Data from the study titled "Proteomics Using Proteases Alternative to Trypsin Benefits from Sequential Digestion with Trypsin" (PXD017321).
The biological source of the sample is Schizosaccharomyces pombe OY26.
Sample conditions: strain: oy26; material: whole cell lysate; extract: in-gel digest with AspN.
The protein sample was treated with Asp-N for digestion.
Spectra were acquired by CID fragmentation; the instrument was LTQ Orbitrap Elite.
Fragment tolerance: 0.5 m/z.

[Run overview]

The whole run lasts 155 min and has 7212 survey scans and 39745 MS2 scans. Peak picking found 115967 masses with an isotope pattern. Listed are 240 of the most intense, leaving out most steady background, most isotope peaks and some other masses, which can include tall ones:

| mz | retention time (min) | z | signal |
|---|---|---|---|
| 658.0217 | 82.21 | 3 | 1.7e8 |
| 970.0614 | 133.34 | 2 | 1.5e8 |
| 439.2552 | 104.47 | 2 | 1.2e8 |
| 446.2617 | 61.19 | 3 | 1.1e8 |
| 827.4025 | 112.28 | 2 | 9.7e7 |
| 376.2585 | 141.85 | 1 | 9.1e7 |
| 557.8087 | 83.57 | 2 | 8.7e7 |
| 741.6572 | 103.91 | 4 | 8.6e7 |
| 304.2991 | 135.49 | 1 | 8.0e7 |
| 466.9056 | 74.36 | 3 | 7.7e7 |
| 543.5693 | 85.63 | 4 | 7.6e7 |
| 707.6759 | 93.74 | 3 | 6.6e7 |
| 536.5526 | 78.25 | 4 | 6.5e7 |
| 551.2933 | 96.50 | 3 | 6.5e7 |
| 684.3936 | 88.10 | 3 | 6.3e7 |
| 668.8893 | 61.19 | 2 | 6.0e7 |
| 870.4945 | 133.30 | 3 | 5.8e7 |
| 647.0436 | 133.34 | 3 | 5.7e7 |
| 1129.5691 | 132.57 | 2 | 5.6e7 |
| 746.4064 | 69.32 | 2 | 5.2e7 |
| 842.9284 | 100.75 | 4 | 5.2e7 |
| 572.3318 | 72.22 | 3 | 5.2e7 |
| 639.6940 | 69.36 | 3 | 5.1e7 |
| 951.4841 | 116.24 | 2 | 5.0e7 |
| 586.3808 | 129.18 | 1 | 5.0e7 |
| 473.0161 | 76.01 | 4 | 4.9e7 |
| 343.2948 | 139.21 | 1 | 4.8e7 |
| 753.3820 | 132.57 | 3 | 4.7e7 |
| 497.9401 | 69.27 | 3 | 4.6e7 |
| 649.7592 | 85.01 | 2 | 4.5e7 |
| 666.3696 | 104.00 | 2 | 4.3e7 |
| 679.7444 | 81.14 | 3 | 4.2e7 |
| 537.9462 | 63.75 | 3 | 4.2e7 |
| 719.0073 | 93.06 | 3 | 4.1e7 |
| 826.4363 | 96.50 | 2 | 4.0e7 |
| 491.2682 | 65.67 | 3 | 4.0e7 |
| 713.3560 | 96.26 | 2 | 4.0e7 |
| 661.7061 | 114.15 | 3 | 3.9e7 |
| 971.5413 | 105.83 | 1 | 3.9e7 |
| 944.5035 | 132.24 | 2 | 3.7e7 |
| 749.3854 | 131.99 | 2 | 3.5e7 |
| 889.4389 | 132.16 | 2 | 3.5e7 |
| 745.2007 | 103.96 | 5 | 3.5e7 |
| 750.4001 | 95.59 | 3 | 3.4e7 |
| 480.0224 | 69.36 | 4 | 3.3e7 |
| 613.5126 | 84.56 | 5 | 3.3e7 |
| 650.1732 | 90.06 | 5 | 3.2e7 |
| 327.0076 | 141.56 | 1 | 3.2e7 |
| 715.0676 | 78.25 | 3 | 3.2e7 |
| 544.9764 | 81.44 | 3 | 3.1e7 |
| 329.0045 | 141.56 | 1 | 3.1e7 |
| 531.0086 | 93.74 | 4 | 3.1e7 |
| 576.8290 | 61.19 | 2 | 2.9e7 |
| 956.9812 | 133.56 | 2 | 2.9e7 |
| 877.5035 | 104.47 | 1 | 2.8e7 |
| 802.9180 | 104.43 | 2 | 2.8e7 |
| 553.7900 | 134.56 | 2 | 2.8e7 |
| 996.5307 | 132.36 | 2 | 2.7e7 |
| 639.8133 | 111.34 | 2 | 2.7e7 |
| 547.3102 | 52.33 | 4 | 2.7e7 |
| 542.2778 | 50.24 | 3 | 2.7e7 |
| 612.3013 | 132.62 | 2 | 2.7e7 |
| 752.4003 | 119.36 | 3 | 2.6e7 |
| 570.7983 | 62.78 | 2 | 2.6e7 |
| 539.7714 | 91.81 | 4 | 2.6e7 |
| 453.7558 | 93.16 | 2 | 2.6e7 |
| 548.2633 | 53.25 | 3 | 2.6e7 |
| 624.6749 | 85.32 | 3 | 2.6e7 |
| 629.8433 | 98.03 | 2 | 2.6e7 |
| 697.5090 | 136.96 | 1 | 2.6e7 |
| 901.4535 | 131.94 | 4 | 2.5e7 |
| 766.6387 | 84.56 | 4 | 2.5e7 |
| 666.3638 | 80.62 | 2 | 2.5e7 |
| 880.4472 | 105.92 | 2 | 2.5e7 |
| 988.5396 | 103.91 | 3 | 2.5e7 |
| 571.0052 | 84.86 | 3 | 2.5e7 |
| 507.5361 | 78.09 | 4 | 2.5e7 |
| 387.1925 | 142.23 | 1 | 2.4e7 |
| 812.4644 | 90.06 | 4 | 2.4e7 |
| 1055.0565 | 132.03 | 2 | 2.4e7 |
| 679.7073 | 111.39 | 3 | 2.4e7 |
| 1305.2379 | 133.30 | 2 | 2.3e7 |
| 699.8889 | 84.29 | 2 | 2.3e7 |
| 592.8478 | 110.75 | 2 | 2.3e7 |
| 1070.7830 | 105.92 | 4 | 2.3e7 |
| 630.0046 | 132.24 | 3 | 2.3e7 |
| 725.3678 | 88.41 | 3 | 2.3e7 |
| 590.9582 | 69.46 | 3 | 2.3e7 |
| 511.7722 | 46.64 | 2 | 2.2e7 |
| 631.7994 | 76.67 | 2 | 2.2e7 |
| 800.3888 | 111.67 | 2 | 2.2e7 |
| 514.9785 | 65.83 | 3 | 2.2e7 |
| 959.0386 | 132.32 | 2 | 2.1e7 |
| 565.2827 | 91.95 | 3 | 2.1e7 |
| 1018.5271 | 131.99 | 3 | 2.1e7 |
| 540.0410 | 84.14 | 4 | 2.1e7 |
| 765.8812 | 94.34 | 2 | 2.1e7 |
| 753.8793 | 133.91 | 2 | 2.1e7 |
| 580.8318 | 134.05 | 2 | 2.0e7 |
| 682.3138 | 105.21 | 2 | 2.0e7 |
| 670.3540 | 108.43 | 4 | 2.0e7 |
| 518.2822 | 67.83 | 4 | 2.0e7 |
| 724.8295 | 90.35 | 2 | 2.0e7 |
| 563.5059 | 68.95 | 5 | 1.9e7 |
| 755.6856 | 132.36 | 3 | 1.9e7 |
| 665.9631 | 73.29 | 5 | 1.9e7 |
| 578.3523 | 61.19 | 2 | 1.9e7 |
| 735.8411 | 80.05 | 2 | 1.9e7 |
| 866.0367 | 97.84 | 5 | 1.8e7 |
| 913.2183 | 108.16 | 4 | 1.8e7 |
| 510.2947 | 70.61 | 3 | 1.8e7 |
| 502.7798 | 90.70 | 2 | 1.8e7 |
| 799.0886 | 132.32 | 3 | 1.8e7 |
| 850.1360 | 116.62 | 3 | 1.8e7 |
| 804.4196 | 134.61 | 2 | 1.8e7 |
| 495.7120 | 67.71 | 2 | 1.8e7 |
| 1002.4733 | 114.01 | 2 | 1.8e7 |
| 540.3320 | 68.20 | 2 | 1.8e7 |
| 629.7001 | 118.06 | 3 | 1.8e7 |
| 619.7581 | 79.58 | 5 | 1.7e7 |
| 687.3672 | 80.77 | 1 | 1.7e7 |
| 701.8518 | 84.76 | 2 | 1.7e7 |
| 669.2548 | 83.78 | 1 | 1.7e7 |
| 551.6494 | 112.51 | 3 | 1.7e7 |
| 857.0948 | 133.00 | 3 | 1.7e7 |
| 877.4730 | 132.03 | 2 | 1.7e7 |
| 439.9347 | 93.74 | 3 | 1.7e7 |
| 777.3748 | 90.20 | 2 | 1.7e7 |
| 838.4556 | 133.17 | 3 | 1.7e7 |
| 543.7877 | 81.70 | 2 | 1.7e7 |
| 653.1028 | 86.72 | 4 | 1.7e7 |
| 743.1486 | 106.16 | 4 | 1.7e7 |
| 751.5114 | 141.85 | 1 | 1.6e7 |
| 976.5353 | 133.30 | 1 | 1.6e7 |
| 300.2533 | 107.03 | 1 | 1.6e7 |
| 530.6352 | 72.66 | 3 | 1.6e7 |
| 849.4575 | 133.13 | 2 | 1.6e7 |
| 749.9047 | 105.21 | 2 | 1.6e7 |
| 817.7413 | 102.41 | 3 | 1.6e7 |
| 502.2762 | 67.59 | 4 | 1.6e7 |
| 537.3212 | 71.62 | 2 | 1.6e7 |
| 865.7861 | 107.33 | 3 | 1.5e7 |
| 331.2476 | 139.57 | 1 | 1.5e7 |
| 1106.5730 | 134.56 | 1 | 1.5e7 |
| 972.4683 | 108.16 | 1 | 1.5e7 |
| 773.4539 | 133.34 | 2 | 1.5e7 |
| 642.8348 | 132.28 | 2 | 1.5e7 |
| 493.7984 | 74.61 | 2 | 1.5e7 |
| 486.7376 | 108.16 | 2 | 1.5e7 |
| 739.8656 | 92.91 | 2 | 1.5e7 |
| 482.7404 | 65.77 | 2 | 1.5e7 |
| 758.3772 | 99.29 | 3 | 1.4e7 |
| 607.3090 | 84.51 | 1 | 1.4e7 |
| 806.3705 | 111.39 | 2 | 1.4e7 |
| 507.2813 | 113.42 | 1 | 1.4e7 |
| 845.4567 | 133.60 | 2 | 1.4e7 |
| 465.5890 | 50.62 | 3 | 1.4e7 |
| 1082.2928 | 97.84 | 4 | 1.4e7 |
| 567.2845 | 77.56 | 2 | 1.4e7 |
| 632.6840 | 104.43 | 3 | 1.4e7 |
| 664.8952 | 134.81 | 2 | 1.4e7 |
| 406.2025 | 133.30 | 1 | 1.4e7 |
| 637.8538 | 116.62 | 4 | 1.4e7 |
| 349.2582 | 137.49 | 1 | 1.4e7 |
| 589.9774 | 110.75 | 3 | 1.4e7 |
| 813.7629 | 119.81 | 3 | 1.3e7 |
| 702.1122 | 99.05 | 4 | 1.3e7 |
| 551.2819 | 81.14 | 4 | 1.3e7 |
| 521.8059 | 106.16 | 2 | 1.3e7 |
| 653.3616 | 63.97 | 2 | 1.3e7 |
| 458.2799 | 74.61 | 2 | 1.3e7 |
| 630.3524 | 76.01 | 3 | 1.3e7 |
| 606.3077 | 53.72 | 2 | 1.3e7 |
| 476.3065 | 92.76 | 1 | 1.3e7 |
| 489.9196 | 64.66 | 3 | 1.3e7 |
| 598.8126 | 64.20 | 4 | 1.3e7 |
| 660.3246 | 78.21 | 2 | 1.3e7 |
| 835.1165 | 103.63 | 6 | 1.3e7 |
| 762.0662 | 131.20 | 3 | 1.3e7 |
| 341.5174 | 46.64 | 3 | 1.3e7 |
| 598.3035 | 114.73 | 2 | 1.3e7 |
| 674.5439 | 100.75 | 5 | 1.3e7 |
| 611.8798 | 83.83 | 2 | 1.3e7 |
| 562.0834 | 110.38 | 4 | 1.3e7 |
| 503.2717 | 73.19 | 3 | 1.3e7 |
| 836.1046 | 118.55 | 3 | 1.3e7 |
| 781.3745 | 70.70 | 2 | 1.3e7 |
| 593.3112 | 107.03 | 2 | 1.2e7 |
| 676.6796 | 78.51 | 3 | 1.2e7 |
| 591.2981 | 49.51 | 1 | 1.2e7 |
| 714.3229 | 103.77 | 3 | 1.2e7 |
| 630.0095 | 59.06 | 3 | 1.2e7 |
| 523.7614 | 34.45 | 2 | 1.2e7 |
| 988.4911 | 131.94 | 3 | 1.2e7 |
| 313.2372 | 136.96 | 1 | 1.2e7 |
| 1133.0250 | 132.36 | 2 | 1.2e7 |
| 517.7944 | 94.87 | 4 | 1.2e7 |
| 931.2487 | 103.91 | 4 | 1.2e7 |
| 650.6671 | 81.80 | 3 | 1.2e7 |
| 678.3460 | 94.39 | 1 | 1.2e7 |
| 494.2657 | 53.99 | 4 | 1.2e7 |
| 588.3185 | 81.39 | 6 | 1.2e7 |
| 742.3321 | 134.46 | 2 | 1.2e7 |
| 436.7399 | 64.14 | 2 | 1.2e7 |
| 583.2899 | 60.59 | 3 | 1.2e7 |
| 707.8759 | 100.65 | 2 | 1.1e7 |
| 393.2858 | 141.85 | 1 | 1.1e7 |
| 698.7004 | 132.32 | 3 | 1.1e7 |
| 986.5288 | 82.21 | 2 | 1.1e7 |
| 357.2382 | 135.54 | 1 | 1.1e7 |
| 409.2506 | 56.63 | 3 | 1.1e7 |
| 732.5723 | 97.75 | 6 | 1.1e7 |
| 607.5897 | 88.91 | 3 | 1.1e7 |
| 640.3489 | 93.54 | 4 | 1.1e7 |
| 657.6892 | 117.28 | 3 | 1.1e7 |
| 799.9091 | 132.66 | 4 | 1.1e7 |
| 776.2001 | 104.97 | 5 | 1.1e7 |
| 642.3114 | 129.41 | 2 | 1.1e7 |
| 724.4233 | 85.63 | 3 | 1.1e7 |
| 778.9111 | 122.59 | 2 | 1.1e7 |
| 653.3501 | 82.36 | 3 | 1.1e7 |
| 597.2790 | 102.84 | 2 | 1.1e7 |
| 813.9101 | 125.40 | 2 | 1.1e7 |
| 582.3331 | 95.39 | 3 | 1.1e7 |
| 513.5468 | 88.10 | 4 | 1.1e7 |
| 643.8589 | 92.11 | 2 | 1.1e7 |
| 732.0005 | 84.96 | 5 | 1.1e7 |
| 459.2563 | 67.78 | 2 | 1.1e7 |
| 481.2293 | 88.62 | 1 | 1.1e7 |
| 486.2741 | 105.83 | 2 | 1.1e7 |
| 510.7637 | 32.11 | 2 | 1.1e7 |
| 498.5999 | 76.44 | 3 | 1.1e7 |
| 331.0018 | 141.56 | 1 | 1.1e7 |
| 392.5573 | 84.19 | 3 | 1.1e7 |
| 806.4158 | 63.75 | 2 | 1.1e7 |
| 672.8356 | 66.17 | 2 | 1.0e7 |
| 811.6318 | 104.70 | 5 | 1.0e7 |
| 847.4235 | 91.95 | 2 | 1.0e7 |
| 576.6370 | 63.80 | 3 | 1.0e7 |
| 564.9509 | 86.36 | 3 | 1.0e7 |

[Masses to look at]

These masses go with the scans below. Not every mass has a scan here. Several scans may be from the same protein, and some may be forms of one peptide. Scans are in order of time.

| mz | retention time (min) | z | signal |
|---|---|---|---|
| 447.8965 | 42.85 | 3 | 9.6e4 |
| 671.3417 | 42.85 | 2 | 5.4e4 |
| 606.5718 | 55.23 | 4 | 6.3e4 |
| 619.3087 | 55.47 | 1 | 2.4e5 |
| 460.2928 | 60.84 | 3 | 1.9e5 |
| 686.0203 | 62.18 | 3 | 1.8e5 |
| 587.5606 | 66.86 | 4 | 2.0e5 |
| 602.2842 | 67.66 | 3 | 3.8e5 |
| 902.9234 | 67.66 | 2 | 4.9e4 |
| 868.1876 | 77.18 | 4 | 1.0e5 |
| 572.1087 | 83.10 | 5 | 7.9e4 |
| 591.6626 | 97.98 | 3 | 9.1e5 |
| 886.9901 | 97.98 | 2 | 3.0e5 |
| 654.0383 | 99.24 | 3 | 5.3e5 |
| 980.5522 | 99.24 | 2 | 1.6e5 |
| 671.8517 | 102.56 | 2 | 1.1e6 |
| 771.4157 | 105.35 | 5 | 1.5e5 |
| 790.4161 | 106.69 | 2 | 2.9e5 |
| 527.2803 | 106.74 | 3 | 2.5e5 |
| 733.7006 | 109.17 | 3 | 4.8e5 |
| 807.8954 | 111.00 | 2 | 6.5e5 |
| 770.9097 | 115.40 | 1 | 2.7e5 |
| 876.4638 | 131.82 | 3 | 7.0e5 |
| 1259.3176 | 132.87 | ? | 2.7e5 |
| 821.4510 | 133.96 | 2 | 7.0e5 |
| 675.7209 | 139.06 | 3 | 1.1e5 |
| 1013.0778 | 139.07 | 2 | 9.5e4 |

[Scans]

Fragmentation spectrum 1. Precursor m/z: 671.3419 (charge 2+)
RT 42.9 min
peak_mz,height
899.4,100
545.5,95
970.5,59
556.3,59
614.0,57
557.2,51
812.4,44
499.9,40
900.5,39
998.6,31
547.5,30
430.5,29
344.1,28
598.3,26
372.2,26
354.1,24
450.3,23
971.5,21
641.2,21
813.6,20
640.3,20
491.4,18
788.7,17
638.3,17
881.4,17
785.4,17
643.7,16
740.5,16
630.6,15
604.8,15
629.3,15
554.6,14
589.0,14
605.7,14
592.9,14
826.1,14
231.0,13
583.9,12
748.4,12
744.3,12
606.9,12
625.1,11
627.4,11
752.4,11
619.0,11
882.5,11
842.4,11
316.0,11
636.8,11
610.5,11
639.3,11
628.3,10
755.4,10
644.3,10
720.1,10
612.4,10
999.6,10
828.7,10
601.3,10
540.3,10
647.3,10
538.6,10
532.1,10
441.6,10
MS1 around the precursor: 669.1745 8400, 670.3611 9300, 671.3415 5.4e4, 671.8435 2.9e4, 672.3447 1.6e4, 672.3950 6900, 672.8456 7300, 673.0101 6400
Identified fragments:
ion	m/z
y3	372.2
y6	755.4
y7	812.4
y8	899.4
y8^2	450.3
y9	998.6
y9^2	499.9
y10^2	556.3
y11^2	614.0
b2	231.0
b3	344.1
b8	842.4
b9	970.5
y3-18	354.1
y5-18	638.3
y8-18	881.4
a3	316.0
y7 M+1	813.6
y8-18 M+1	882.5
y8 M+1	900.5
b9 M+1	971.5
y9 M+1	999.6
Ranked matches:
#1 DDIVSGVRKHSE, probability 99%
Source protein: T-complex protein 1 subunit gamma (cct3, O74341)

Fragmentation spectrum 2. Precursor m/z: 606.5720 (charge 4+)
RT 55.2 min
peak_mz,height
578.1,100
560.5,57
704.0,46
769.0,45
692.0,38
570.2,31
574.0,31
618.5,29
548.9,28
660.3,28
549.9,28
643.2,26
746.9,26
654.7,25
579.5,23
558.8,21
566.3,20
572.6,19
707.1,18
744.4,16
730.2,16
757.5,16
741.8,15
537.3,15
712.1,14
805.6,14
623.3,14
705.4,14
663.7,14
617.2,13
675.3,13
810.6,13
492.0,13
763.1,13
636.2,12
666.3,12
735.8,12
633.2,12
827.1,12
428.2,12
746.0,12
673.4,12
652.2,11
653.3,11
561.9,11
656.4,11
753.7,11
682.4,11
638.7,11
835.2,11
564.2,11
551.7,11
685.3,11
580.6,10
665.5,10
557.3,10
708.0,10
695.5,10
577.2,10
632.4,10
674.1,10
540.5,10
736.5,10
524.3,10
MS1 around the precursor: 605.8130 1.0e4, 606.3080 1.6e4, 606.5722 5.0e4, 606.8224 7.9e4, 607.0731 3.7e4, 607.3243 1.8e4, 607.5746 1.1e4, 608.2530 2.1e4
Identified fragments:
ion	m/z
y12^2	618.5
y13^2	692.0
y15^2	805.6
y19^3	704.0
b4	428.2
b5	557.3
b6	685.3
b15^2	827.1
b21^3	769.0
Ranked matches:
#1 DAKLEQENLFHAQGAKPQKAVT, probability 99%
Source protein: Transcription elongation factor S-II (tfs1, P49373)

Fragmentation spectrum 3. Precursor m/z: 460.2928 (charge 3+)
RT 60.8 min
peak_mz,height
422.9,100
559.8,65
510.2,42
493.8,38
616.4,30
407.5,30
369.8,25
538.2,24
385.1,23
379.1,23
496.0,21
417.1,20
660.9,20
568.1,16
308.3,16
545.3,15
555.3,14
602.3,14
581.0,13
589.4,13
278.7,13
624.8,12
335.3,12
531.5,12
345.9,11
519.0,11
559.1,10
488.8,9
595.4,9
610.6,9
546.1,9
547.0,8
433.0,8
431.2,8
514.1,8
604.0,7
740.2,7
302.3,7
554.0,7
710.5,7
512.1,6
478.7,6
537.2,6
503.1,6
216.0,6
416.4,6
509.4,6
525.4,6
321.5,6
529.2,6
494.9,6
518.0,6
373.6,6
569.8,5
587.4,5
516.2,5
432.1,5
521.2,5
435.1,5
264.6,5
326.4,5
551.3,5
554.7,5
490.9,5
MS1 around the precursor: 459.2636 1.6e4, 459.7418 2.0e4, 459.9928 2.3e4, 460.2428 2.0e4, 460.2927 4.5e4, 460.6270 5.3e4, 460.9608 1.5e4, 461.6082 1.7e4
Identified fragments:
ion	m/z
y6	710.5
b4	555.3
b5^2	335.3
b9^2	568.1
b9^3	379.1
b10^2	624.8
b4-17	538.2
Ranked matches:
#1 RRIENPRIVLL, probability 99%
Source protein: T-complex protein 1 subunit gamma (cct3, O74341)

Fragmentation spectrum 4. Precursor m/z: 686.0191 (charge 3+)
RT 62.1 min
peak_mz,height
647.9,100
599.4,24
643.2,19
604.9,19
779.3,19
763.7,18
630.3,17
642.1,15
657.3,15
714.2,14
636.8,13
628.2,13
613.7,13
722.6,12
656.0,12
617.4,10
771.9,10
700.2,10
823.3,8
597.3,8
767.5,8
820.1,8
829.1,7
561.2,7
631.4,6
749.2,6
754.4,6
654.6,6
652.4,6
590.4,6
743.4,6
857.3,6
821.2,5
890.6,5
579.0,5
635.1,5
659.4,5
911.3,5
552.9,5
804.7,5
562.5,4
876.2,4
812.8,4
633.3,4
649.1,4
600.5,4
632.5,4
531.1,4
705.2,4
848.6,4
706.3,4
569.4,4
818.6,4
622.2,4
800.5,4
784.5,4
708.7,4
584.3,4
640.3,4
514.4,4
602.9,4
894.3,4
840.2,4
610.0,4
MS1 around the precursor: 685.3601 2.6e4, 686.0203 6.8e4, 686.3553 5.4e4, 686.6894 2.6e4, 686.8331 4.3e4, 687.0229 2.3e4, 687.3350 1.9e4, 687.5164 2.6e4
Identified fragments:
ion	m/z
y5	630.3
y6	743.4
y13^2	722.6
y14^2	779.3
y17^3	647.9
b12^2	657.3
b14^2	763.7
b7-17	823.3
y5 M+1	631.4
Ranked matches:
#1 DNNRIARAC(+57.02)GANIVNRLE, probability 99%
Source protein: T-complex protein 1 subunit gamma (cct3, O74341)

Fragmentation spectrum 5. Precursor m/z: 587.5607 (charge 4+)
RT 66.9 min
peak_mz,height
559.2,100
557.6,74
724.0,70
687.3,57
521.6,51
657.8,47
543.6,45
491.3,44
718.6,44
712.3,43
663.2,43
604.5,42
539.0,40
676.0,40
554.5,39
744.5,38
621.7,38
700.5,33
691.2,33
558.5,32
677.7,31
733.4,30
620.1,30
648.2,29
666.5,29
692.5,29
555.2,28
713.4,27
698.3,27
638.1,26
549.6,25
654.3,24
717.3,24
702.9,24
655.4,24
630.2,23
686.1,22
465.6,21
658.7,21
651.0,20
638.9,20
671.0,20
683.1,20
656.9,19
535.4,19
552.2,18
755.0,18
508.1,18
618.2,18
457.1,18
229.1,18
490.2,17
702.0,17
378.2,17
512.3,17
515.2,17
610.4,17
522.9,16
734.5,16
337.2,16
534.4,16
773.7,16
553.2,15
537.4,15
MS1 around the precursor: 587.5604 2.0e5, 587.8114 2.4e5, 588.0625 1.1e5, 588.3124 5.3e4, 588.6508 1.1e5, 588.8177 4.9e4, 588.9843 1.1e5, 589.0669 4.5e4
Identified fragments:
ion	m/z
y3	378.2
y4	491.3
y5	604.5
y6	733.4
b10^2	621.7
b11^2	656.9
b12^2	700.5
b19^3	724.0
y6 M+1	734.5
Ranked matches:
#1 DRVRELC(+57.02)IAKASSQEILKAC(+57.02), probability 99%
Source protein: Probable cysteine--tRNA ligase (SPAC29E6.06c, Q09860)

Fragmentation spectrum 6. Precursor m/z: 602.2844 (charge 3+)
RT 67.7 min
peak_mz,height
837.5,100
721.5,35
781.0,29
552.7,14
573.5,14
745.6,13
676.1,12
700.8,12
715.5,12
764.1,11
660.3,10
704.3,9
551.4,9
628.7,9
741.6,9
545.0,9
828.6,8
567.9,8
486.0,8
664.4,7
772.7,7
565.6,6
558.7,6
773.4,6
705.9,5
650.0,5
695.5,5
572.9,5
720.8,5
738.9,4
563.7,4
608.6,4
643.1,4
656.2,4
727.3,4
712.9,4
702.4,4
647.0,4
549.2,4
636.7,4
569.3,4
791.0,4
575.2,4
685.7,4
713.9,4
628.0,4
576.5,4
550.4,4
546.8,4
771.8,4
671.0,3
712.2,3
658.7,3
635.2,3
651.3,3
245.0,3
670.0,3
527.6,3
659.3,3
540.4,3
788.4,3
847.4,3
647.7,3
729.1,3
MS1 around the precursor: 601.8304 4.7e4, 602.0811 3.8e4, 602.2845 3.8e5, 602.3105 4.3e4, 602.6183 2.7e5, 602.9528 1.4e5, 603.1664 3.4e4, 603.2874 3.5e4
Identified fragments:
ion	m/z
y12^2	660.3
y14^2	745.6
y15^2	781.0
b2	245.0
b13^2	700.8
b16^2	837.5
b15-18^2	764.1
b16-18^2	828.6
Ranked matches:
#1 DEAGLPTKMRGEDGSEI, probability 99%
Source protein: Probable cysteine--tRNA ligase (SPAC29E6.06c, Q09860)

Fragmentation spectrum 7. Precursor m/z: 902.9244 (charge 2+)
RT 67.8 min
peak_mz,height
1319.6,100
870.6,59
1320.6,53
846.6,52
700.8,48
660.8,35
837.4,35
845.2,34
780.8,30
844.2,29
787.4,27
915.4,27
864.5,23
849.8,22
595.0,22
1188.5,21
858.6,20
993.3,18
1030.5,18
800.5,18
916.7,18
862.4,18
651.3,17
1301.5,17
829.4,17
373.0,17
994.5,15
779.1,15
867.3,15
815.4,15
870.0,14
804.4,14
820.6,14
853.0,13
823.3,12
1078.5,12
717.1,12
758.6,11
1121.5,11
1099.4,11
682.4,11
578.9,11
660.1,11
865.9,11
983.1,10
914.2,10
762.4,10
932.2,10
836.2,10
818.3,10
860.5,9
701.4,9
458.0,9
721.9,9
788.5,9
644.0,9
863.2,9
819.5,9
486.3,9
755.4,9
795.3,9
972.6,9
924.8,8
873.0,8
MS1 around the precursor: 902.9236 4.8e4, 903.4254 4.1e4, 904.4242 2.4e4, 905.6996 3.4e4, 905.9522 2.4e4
Same neutral mass as scan 6, at another charge and at about the same time. The peaks in common include that scan's b13^2, b16^2, y12^2 and y15^2.
Identified fragments:
ion	m/z
y8	862.4
y9	993.3
y10	1121.5
y12	1319.6
y12^2	660.8
y13^2	717.1
y15^2	780.8
b4	373.0
b5	486.3
b10	1099.4
b13^2	700.8
b16^2	837.4
y12-18	1301.5
b8-17	795.3
y16^2 or y8-17	845.2
y8 M+1	863.2
y12 M+1	1320.6
Ranked matches:
#1 DEAGLPTKMRGEDGSEI, probability 99%
Source protein: Probable cysteine--tRNA ligase (SPAC29E6.06c, Q09860)

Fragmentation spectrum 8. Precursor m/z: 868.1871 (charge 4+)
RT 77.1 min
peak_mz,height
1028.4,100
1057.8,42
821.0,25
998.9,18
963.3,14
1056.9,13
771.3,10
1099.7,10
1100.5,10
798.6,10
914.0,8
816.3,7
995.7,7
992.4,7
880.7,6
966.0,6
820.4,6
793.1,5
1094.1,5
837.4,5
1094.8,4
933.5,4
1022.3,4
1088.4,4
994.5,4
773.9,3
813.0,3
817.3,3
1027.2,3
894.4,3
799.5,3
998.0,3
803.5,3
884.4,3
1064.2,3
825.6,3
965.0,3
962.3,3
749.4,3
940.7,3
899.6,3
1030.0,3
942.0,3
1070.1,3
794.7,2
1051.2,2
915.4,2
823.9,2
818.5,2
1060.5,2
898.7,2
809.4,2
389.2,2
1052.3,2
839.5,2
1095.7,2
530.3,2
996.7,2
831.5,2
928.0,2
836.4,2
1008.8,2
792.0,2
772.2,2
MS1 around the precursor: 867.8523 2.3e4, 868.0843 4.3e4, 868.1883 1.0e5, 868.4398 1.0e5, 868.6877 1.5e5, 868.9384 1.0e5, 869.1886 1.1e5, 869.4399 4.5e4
Identified fragments:
ion	m/z
y8	771.3
y16^2	813.0
y30^3	1056.9
y31^3	1099.7
b8	962.3
b28^3	1028.4
b27-18^3 or b27-17^3	998.9
y8 M+1	772.2
Ranked matches:
#1 (+42.01)-MQSPVFVMNTNGNRQVGHKAQMSNIQAAKAVA, probability 90%
Source protein: T-complex protein 1 subunit gamma (cct3, O74341)

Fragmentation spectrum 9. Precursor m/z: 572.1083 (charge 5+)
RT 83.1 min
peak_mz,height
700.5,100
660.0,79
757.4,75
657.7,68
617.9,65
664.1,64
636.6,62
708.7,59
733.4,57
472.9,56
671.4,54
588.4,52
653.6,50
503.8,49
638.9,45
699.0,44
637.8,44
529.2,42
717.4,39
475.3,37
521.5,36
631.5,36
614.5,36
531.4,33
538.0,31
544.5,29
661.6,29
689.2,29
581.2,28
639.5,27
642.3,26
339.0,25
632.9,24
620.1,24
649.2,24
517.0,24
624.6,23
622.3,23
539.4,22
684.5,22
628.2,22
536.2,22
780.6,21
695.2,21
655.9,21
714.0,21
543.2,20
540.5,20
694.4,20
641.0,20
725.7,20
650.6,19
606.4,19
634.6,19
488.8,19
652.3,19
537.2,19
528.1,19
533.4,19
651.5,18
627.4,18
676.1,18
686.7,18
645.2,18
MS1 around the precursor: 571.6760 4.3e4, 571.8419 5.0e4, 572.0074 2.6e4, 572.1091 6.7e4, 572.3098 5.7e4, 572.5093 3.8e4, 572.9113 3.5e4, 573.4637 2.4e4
Identified fragments:
ion	m/z
y4	475.3
y5	588.4
y6	717.4
y13^2	708.7
y13^3	472.9
y19^3	699.0
Ranked matches:
#1 DGHAILREIEVAHPAAKSMIELARTQ, probability 85%
#2 other, probability 15%
Source protein: T-complex protein 1 subunit gamma (cct3, O74341)

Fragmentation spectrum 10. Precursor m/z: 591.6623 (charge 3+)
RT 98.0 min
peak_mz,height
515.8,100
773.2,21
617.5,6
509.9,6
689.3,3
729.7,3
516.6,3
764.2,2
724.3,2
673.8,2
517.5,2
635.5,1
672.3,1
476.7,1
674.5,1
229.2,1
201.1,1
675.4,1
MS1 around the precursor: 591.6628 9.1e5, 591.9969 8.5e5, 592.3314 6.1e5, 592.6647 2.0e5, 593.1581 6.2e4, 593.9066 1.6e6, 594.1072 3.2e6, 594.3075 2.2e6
Identified fragments:
ion	m/z
y11^2	617.5
y14^2	773.2
y14^3	515.8
Ranked matches:
#1 DIPTLAINNPKLPMHV, probability 90%
Source protein: Probable cysteine--tRNA ligase (SPAC29E6.06c, Q09860)

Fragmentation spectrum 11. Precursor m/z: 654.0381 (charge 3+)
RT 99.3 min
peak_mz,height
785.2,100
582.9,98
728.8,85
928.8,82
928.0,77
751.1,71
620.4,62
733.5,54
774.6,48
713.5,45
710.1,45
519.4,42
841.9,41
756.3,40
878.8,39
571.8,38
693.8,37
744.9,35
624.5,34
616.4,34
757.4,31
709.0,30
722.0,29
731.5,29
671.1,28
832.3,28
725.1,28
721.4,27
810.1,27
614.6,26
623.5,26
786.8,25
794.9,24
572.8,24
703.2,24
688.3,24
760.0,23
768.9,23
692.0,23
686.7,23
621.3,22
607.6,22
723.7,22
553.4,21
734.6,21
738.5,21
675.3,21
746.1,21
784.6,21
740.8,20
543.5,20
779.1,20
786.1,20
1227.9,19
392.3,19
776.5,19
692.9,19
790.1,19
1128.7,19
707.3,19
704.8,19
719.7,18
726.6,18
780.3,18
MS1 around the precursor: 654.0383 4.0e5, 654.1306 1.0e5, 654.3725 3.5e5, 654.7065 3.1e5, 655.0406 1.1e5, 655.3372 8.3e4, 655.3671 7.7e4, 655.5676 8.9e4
Identified fragments:
ion	m/z
y5	519.4
y6	620.4
y7	733.5
y14^2	728.8
y15^2	785.2
y16^2	841.9
b3	392.3
b6	675.3
b10	1128.7
b11	1227.9
b11^2	614.6
b12^2	671.1
b13^2	721.4
b16^2	878.8
b17^2	928.0
y6 M+1	621.3
y7 M+1	734.6
Ranked matches:
#1 DYIIAVKPDLVITEKGVS, probability 99%
Source protein: T-complex protein 1 subunit gamma (cct3, O74341)

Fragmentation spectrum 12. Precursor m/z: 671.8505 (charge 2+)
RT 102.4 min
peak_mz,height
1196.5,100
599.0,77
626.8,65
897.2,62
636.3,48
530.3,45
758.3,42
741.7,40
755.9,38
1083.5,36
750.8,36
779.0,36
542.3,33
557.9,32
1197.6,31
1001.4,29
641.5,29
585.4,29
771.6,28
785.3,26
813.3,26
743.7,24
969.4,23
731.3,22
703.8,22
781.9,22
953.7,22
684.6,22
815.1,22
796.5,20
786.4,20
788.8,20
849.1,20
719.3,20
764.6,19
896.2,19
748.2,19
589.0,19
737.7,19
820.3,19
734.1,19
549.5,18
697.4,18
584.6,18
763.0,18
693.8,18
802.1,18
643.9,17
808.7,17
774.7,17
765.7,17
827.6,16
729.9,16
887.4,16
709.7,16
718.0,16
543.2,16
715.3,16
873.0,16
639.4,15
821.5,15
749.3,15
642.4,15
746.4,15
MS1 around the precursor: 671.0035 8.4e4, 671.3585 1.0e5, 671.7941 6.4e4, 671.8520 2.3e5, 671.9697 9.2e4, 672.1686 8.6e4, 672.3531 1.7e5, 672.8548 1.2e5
Identified fragments:
ion	m/z
y4	530.3
y6	758.3
y7	887.4
y8	1001.4
y9^2	557.9
b7	813.3
b8	969.4
b9	1083.5
b9^2	542.3
b10	1196.5
b10^2	599.0
b10 M+1	1197.6
Ranked matches:
#1 DIINEVERNLQ, probability 99%
Source protein: T-complex protein 1 subunit gamma (cct3, O74341)

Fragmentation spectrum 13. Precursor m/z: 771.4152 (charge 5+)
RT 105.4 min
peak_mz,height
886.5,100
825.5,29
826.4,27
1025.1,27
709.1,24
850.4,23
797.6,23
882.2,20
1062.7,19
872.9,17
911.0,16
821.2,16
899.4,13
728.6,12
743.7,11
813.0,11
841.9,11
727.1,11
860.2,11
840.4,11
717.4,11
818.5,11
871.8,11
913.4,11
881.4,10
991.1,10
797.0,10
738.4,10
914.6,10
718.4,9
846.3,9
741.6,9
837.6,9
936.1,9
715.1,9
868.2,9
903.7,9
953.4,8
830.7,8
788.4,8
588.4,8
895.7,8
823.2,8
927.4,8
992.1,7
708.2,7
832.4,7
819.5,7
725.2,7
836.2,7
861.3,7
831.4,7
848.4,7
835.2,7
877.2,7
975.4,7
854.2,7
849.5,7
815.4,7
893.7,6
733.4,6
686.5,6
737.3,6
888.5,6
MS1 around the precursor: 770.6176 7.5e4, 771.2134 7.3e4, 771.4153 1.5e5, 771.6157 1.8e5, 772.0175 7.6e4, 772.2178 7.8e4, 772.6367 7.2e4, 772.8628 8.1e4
Identified fragments:
ion	m/z
y5	588.4
y6	717.4
y7	830.7
Ranked matches:
#1 DPVGSVLLTNDGHAILREIEVAHPAAKSMIELARTQ as its M+1 isotope, probability 85%
#2 other, probability 15%
Source protein: T-complex protein 1 subunit gamma (cct3, O74341)

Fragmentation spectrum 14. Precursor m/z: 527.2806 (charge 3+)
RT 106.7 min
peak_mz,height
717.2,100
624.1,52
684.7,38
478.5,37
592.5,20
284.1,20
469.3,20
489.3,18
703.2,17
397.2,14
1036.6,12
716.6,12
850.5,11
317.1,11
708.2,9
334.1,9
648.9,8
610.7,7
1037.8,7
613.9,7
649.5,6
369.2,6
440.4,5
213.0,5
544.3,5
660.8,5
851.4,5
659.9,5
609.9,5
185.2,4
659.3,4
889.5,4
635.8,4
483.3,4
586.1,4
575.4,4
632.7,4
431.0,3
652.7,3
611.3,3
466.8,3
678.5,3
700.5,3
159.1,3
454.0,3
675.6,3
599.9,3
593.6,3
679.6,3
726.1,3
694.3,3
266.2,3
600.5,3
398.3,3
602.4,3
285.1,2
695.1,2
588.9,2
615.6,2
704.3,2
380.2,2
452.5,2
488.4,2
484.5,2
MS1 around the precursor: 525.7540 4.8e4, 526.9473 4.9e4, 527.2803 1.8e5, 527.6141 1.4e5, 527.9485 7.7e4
Identified fragments:
ion	m/z
y2	334.1
y8	1036.6
y9^2	592.5
y10^2	648.9
y11^2	684.7
y12^3	489.3
b2	213.0
b3	284.1
b4	397.2
b5	544.3
b6	700.5
b11^2	624.1
b12^2	717.2
b12^3	478.5
y2-17	317.1
b12-18^2	708.2
imm W	159.1
b4 M+1	398.3
Ranked matches:
#1 DPAIFRKLAAYWE, probability 99%
Source protein: Probable cysteine--tRNA ligase (SPAC29E6.06c, Q09860)

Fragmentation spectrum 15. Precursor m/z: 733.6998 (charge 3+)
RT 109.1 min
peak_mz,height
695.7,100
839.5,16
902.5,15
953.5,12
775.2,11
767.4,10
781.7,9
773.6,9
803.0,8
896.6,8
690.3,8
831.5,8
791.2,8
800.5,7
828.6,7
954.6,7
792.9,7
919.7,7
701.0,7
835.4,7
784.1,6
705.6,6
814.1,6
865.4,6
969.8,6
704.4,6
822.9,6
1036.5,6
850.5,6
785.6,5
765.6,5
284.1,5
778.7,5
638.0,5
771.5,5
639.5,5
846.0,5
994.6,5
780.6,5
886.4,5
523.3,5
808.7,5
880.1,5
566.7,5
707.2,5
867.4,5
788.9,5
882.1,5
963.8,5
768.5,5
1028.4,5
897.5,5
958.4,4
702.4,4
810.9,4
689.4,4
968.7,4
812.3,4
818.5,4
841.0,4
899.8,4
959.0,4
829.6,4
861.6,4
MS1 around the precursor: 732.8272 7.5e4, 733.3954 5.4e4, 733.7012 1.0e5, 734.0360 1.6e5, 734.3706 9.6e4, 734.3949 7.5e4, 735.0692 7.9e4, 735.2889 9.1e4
Against scan 14, the neutral mass is about 619.26 Da heavier. Recurring here: that scan's b3. Moved by the same mass, divided by the ion's charge: that scan's y2 to 953.5 (y7 here), y12^3 to 695.7 (y17^3 here).
Identified fragments:
ion	m/z
y4	523.3
y6	767.4
y7	953.5
y17^3	695.7
b3	284.1
b13^2	781.7
b15^2	896.6
y6 M+1	768.5
y7 M+1	954.6
Ranked matches:
#1 DPAIFRKLAAYWEDDFNK, probability 90%
Source protein: Probable cysteine--tRNA ligase (SPAC29E6.06c, Q09860)

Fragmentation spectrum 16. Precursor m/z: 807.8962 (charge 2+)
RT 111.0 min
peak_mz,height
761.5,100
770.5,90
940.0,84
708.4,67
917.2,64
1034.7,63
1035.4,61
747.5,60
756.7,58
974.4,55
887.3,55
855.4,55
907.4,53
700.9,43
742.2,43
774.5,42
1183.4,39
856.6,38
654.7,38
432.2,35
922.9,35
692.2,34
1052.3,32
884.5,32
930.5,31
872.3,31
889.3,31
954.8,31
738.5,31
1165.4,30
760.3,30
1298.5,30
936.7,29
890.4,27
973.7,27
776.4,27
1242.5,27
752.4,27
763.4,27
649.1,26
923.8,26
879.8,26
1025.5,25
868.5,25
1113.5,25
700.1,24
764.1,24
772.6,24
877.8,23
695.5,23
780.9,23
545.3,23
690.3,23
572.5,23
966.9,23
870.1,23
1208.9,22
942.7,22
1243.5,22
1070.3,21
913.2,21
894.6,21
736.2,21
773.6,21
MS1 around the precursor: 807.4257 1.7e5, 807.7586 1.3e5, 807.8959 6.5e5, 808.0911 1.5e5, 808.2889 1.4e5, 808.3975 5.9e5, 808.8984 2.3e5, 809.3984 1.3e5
Identified fragments:
ion	m/z
y4	432.2
y5	545.3
y6	708.4
y7	855.4
y9	1025.5
y11	1242.5
y13^2	700.9
b8	760.3
b9	907.4
b10	1070.3
b11	1183.4
b12	1298.5
b14^2	770.5
y6-18	690.3
y7 M+1	856.6
y11 M+1	1243.5
Ranked matches:
#1 DVGTGC(+57.02)GLFYIDKLG, probability 99%
Source protein: T-complex protein 1 subunit gamma (cct3, O74341)

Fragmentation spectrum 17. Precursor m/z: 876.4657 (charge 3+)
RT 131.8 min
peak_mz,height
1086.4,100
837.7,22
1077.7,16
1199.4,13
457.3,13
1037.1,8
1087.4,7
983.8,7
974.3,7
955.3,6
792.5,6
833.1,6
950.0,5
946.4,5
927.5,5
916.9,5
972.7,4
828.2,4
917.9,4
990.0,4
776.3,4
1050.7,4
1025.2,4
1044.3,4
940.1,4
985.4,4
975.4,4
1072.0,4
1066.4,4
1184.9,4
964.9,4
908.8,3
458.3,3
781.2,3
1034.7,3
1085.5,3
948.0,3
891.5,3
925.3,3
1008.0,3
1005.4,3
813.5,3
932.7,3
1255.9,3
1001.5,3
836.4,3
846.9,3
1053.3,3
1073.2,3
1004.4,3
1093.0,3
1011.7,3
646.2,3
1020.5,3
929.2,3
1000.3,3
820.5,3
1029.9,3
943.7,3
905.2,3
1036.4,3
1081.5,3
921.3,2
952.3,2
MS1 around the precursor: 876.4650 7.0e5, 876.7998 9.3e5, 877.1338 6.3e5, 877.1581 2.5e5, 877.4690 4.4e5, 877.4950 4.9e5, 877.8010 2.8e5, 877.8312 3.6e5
Identified fragments:
ion	m/z
y4	457.3
b20^2	1086.4
b22^2	1199.4
y4 M+1	458.3
Ranked matches:
#1 DMANLNVLPPTAVTRVSEYVPEIV, probability 90%
Source protein: Probable cysteine--tRNA ligase (SPAC29E6.06c, Q09860)

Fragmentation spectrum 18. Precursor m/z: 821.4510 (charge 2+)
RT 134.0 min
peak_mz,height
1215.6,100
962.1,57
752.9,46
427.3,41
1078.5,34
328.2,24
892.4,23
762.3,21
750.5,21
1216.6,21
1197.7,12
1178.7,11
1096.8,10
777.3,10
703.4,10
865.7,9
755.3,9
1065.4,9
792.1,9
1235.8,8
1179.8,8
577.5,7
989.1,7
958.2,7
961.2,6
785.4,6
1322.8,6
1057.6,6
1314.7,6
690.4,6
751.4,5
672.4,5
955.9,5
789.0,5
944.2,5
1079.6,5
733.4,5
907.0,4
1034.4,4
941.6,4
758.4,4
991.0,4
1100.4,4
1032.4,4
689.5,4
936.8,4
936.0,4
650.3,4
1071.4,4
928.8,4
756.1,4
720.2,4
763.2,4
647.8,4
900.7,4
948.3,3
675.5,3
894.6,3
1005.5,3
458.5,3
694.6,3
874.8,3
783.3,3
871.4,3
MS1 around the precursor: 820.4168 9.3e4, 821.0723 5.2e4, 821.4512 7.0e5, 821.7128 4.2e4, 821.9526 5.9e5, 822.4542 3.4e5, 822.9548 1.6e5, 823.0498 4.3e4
Identified fragments:
ion	m/z
y8	777.3
y9	892.4
y10	1005.5
y12	1215.6
y13	1314.7
b3	328.2
b4	427.3
b7	750.5
b8	865.7
b11	1178.7
b12	1235.8
b13	1322.8
y12-18	1197.7
b7 M+1	751.4
b11 M+1	1179.8
y12 M+1	1216.6
Ranked matches:
#1 DVLVPLLDAELGSTVT, probability 99%
Source protein: Probable cysteine--tRNA ligase (SPAC29E6.06c, Q09860)

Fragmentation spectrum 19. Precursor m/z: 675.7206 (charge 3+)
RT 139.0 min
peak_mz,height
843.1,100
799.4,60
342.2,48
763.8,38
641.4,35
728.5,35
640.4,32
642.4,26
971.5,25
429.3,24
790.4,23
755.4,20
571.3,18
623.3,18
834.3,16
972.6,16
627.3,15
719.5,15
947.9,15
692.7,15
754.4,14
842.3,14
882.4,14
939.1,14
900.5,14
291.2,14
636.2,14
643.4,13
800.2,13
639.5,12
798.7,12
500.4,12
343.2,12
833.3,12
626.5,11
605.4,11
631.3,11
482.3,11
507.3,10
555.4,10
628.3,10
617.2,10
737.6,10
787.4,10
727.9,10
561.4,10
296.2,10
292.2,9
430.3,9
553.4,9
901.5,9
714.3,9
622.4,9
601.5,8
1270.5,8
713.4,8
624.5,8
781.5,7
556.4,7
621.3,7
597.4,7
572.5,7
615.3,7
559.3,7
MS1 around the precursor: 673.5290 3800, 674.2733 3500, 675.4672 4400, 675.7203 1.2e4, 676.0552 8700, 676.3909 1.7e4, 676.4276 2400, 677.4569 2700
Identified fragments:
ion	m/z
y3	342.2
y4	429.3
y5	500.4
y6	571.3
y7	642.4
y8	755.4
b8	787.4
b9	900.5
b10	971.5
b13	1270.5
b14^2	692.7
b15^2	727.9
b16^2	763.8
b17^2	799.4
y5-18	482.3
b16-18^2	754.4
y4 M+1	430.3
y7 M+1	643.4
b9 M+1	901.5
b10 M+1	972.6
Ranked matches:
#1 DGTTSVIILAGEILAAASPLL, probability 99%
Source protein: T-complex protein 1 subunit gamma (cct3, O74341)

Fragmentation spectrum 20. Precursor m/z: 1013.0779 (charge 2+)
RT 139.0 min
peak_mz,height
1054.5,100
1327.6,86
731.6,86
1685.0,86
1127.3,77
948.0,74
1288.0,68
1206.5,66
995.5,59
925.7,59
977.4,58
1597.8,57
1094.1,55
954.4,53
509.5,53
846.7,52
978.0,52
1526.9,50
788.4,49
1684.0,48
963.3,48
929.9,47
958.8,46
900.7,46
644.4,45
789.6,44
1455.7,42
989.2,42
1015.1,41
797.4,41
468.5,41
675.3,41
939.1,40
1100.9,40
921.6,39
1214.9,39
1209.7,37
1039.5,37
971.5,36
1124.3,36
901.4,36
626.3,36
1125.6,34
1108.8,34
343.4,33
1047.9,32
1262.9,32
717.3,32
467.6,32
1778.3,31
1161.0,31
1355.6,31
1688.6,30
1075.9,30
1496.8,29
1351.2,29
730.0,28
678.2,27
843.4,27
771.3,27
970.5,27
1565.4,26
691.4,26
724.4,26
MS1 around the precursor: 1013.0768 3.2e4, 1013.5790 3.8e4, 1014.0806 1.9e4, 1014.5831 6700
Identified fragments:
ion	m/z
y11	1054.5
y12	1125.6
b9	900.7
b10	971.5
b18	1684.0
Ranked matches:
#1 DGTTSVIILAGEILAAASPLL, probability 45%
#2 other, probability 55%
Source protein: T-complex protein 1 subunit gamma (cct3, O74341), if the peptide is right

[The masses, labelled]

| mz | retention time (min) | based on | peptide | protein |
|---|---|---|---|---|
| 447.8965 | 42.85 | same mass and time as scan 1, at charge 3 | DDIVSGVRKHSE | cct3 |
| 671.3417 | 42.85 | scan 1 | DDIVSGVRKHSE | cct3 |
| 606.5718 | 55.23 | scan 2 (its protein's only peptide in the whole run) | DAKLEQENLFHAQGAKPQKAVT | tfs1 (rests on one peptide) |
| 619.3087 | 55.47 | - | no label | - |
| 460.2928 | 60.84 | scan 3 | RRIENPRIVLL | cct3 |
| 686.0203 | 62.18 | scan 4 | DNNRIARAC(+57.02)GANIVNRLE | cct3 |
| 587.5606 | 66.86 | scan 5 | DRVRELC(+57.02)IAKASSQEILKAC(+57.02) | SPAC29E6.06c |
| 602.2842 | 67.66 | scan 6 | DEAGLPTKMRGEDGSEI | SPAC29E6.06c |
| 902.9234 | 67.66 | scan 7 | DEAGLPTKMRGEDGSEI | SPAC29E6.06c |
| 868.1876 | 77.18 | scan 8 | (+42.01)-MQSPVFVMNTNGNRQVGHKAQMSNIQAAKAVA | cct3 |
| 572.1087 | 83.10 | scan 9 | DGHAILREIEVAHPAAKSMIELARTQ | cct3 |
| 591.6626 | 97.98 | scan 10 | DIPTLAINNPKLPMHV | SPAC29E6.06c |
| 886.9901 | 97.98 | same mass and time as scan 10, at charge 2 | DIPTLAINNPKLPMHV | SPAC29E6.06c |
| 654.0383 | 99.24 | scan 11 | DYIIAVKPDLVITEKGVS | cct3 |
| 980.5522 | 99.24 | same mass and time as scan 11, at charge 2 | DYIIAVKPDLVITEKGVS | cct3 |
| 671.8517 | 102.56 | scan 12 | DIINEVERNLQ | cct3 |
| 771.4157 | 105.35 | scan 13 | DPVGSVLLTNDGHAILREIEVAHPAAKSMIELARTQ as its M+1 isotope | cct3 |
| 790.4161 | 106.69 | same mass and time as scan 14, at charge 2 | DPAIFRKLAAYWE | SPAC29E6.06c |
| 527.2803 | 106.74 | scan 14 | DPAIFRKLAAYWE | SPAC29E6.06c |
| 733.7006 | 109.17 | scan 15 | DPAIFRKLAAYWEDDFNK | SPAC29E6.06c |
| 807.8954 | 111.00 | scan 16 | DVGTGC(+57.02)GLFYIDKLG | cct3 |
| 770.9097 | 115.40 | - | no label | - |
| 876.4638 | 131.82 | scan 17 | DMANLNVLPPTAVTRVSEYVPEIV | SPAC29E6.06c |
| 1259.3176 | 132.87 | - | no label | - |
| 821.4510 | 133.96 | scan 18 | DVLVPLLDAELGSTVT | SPAC29E6.06c |
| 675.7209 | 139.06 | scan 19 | DGTTSVIILAGEILAAASPLL | cct3 |
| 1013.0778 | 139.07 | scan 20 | DGTTSVIILAGEILAAASPLL (only a guess) | cct3, if the peptide is right |

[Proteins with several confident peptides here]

- Scans 1, 3, 4, 8, 9, 11, 12, 13, 16 and 19: 10 peptides of T-complex protein 1 subunit gamma (cct3, O74341). These scans cover residues 1-32, 50-85, 91-111, 229-239, 278-295, 317-334, 340-354, 380-390 and 517-528 of its 528 residues. Scan 20 may belong here too.
- Scans 5, 6, 7, 10, 14, 15, 17 and 18: 7 peptides of Probable cysteine--tRNA ligase (SPAC29E6.06c, Q09860). These scans cover residues 153-168, 198-255, 599-618 and 705-721 of its 754 residues.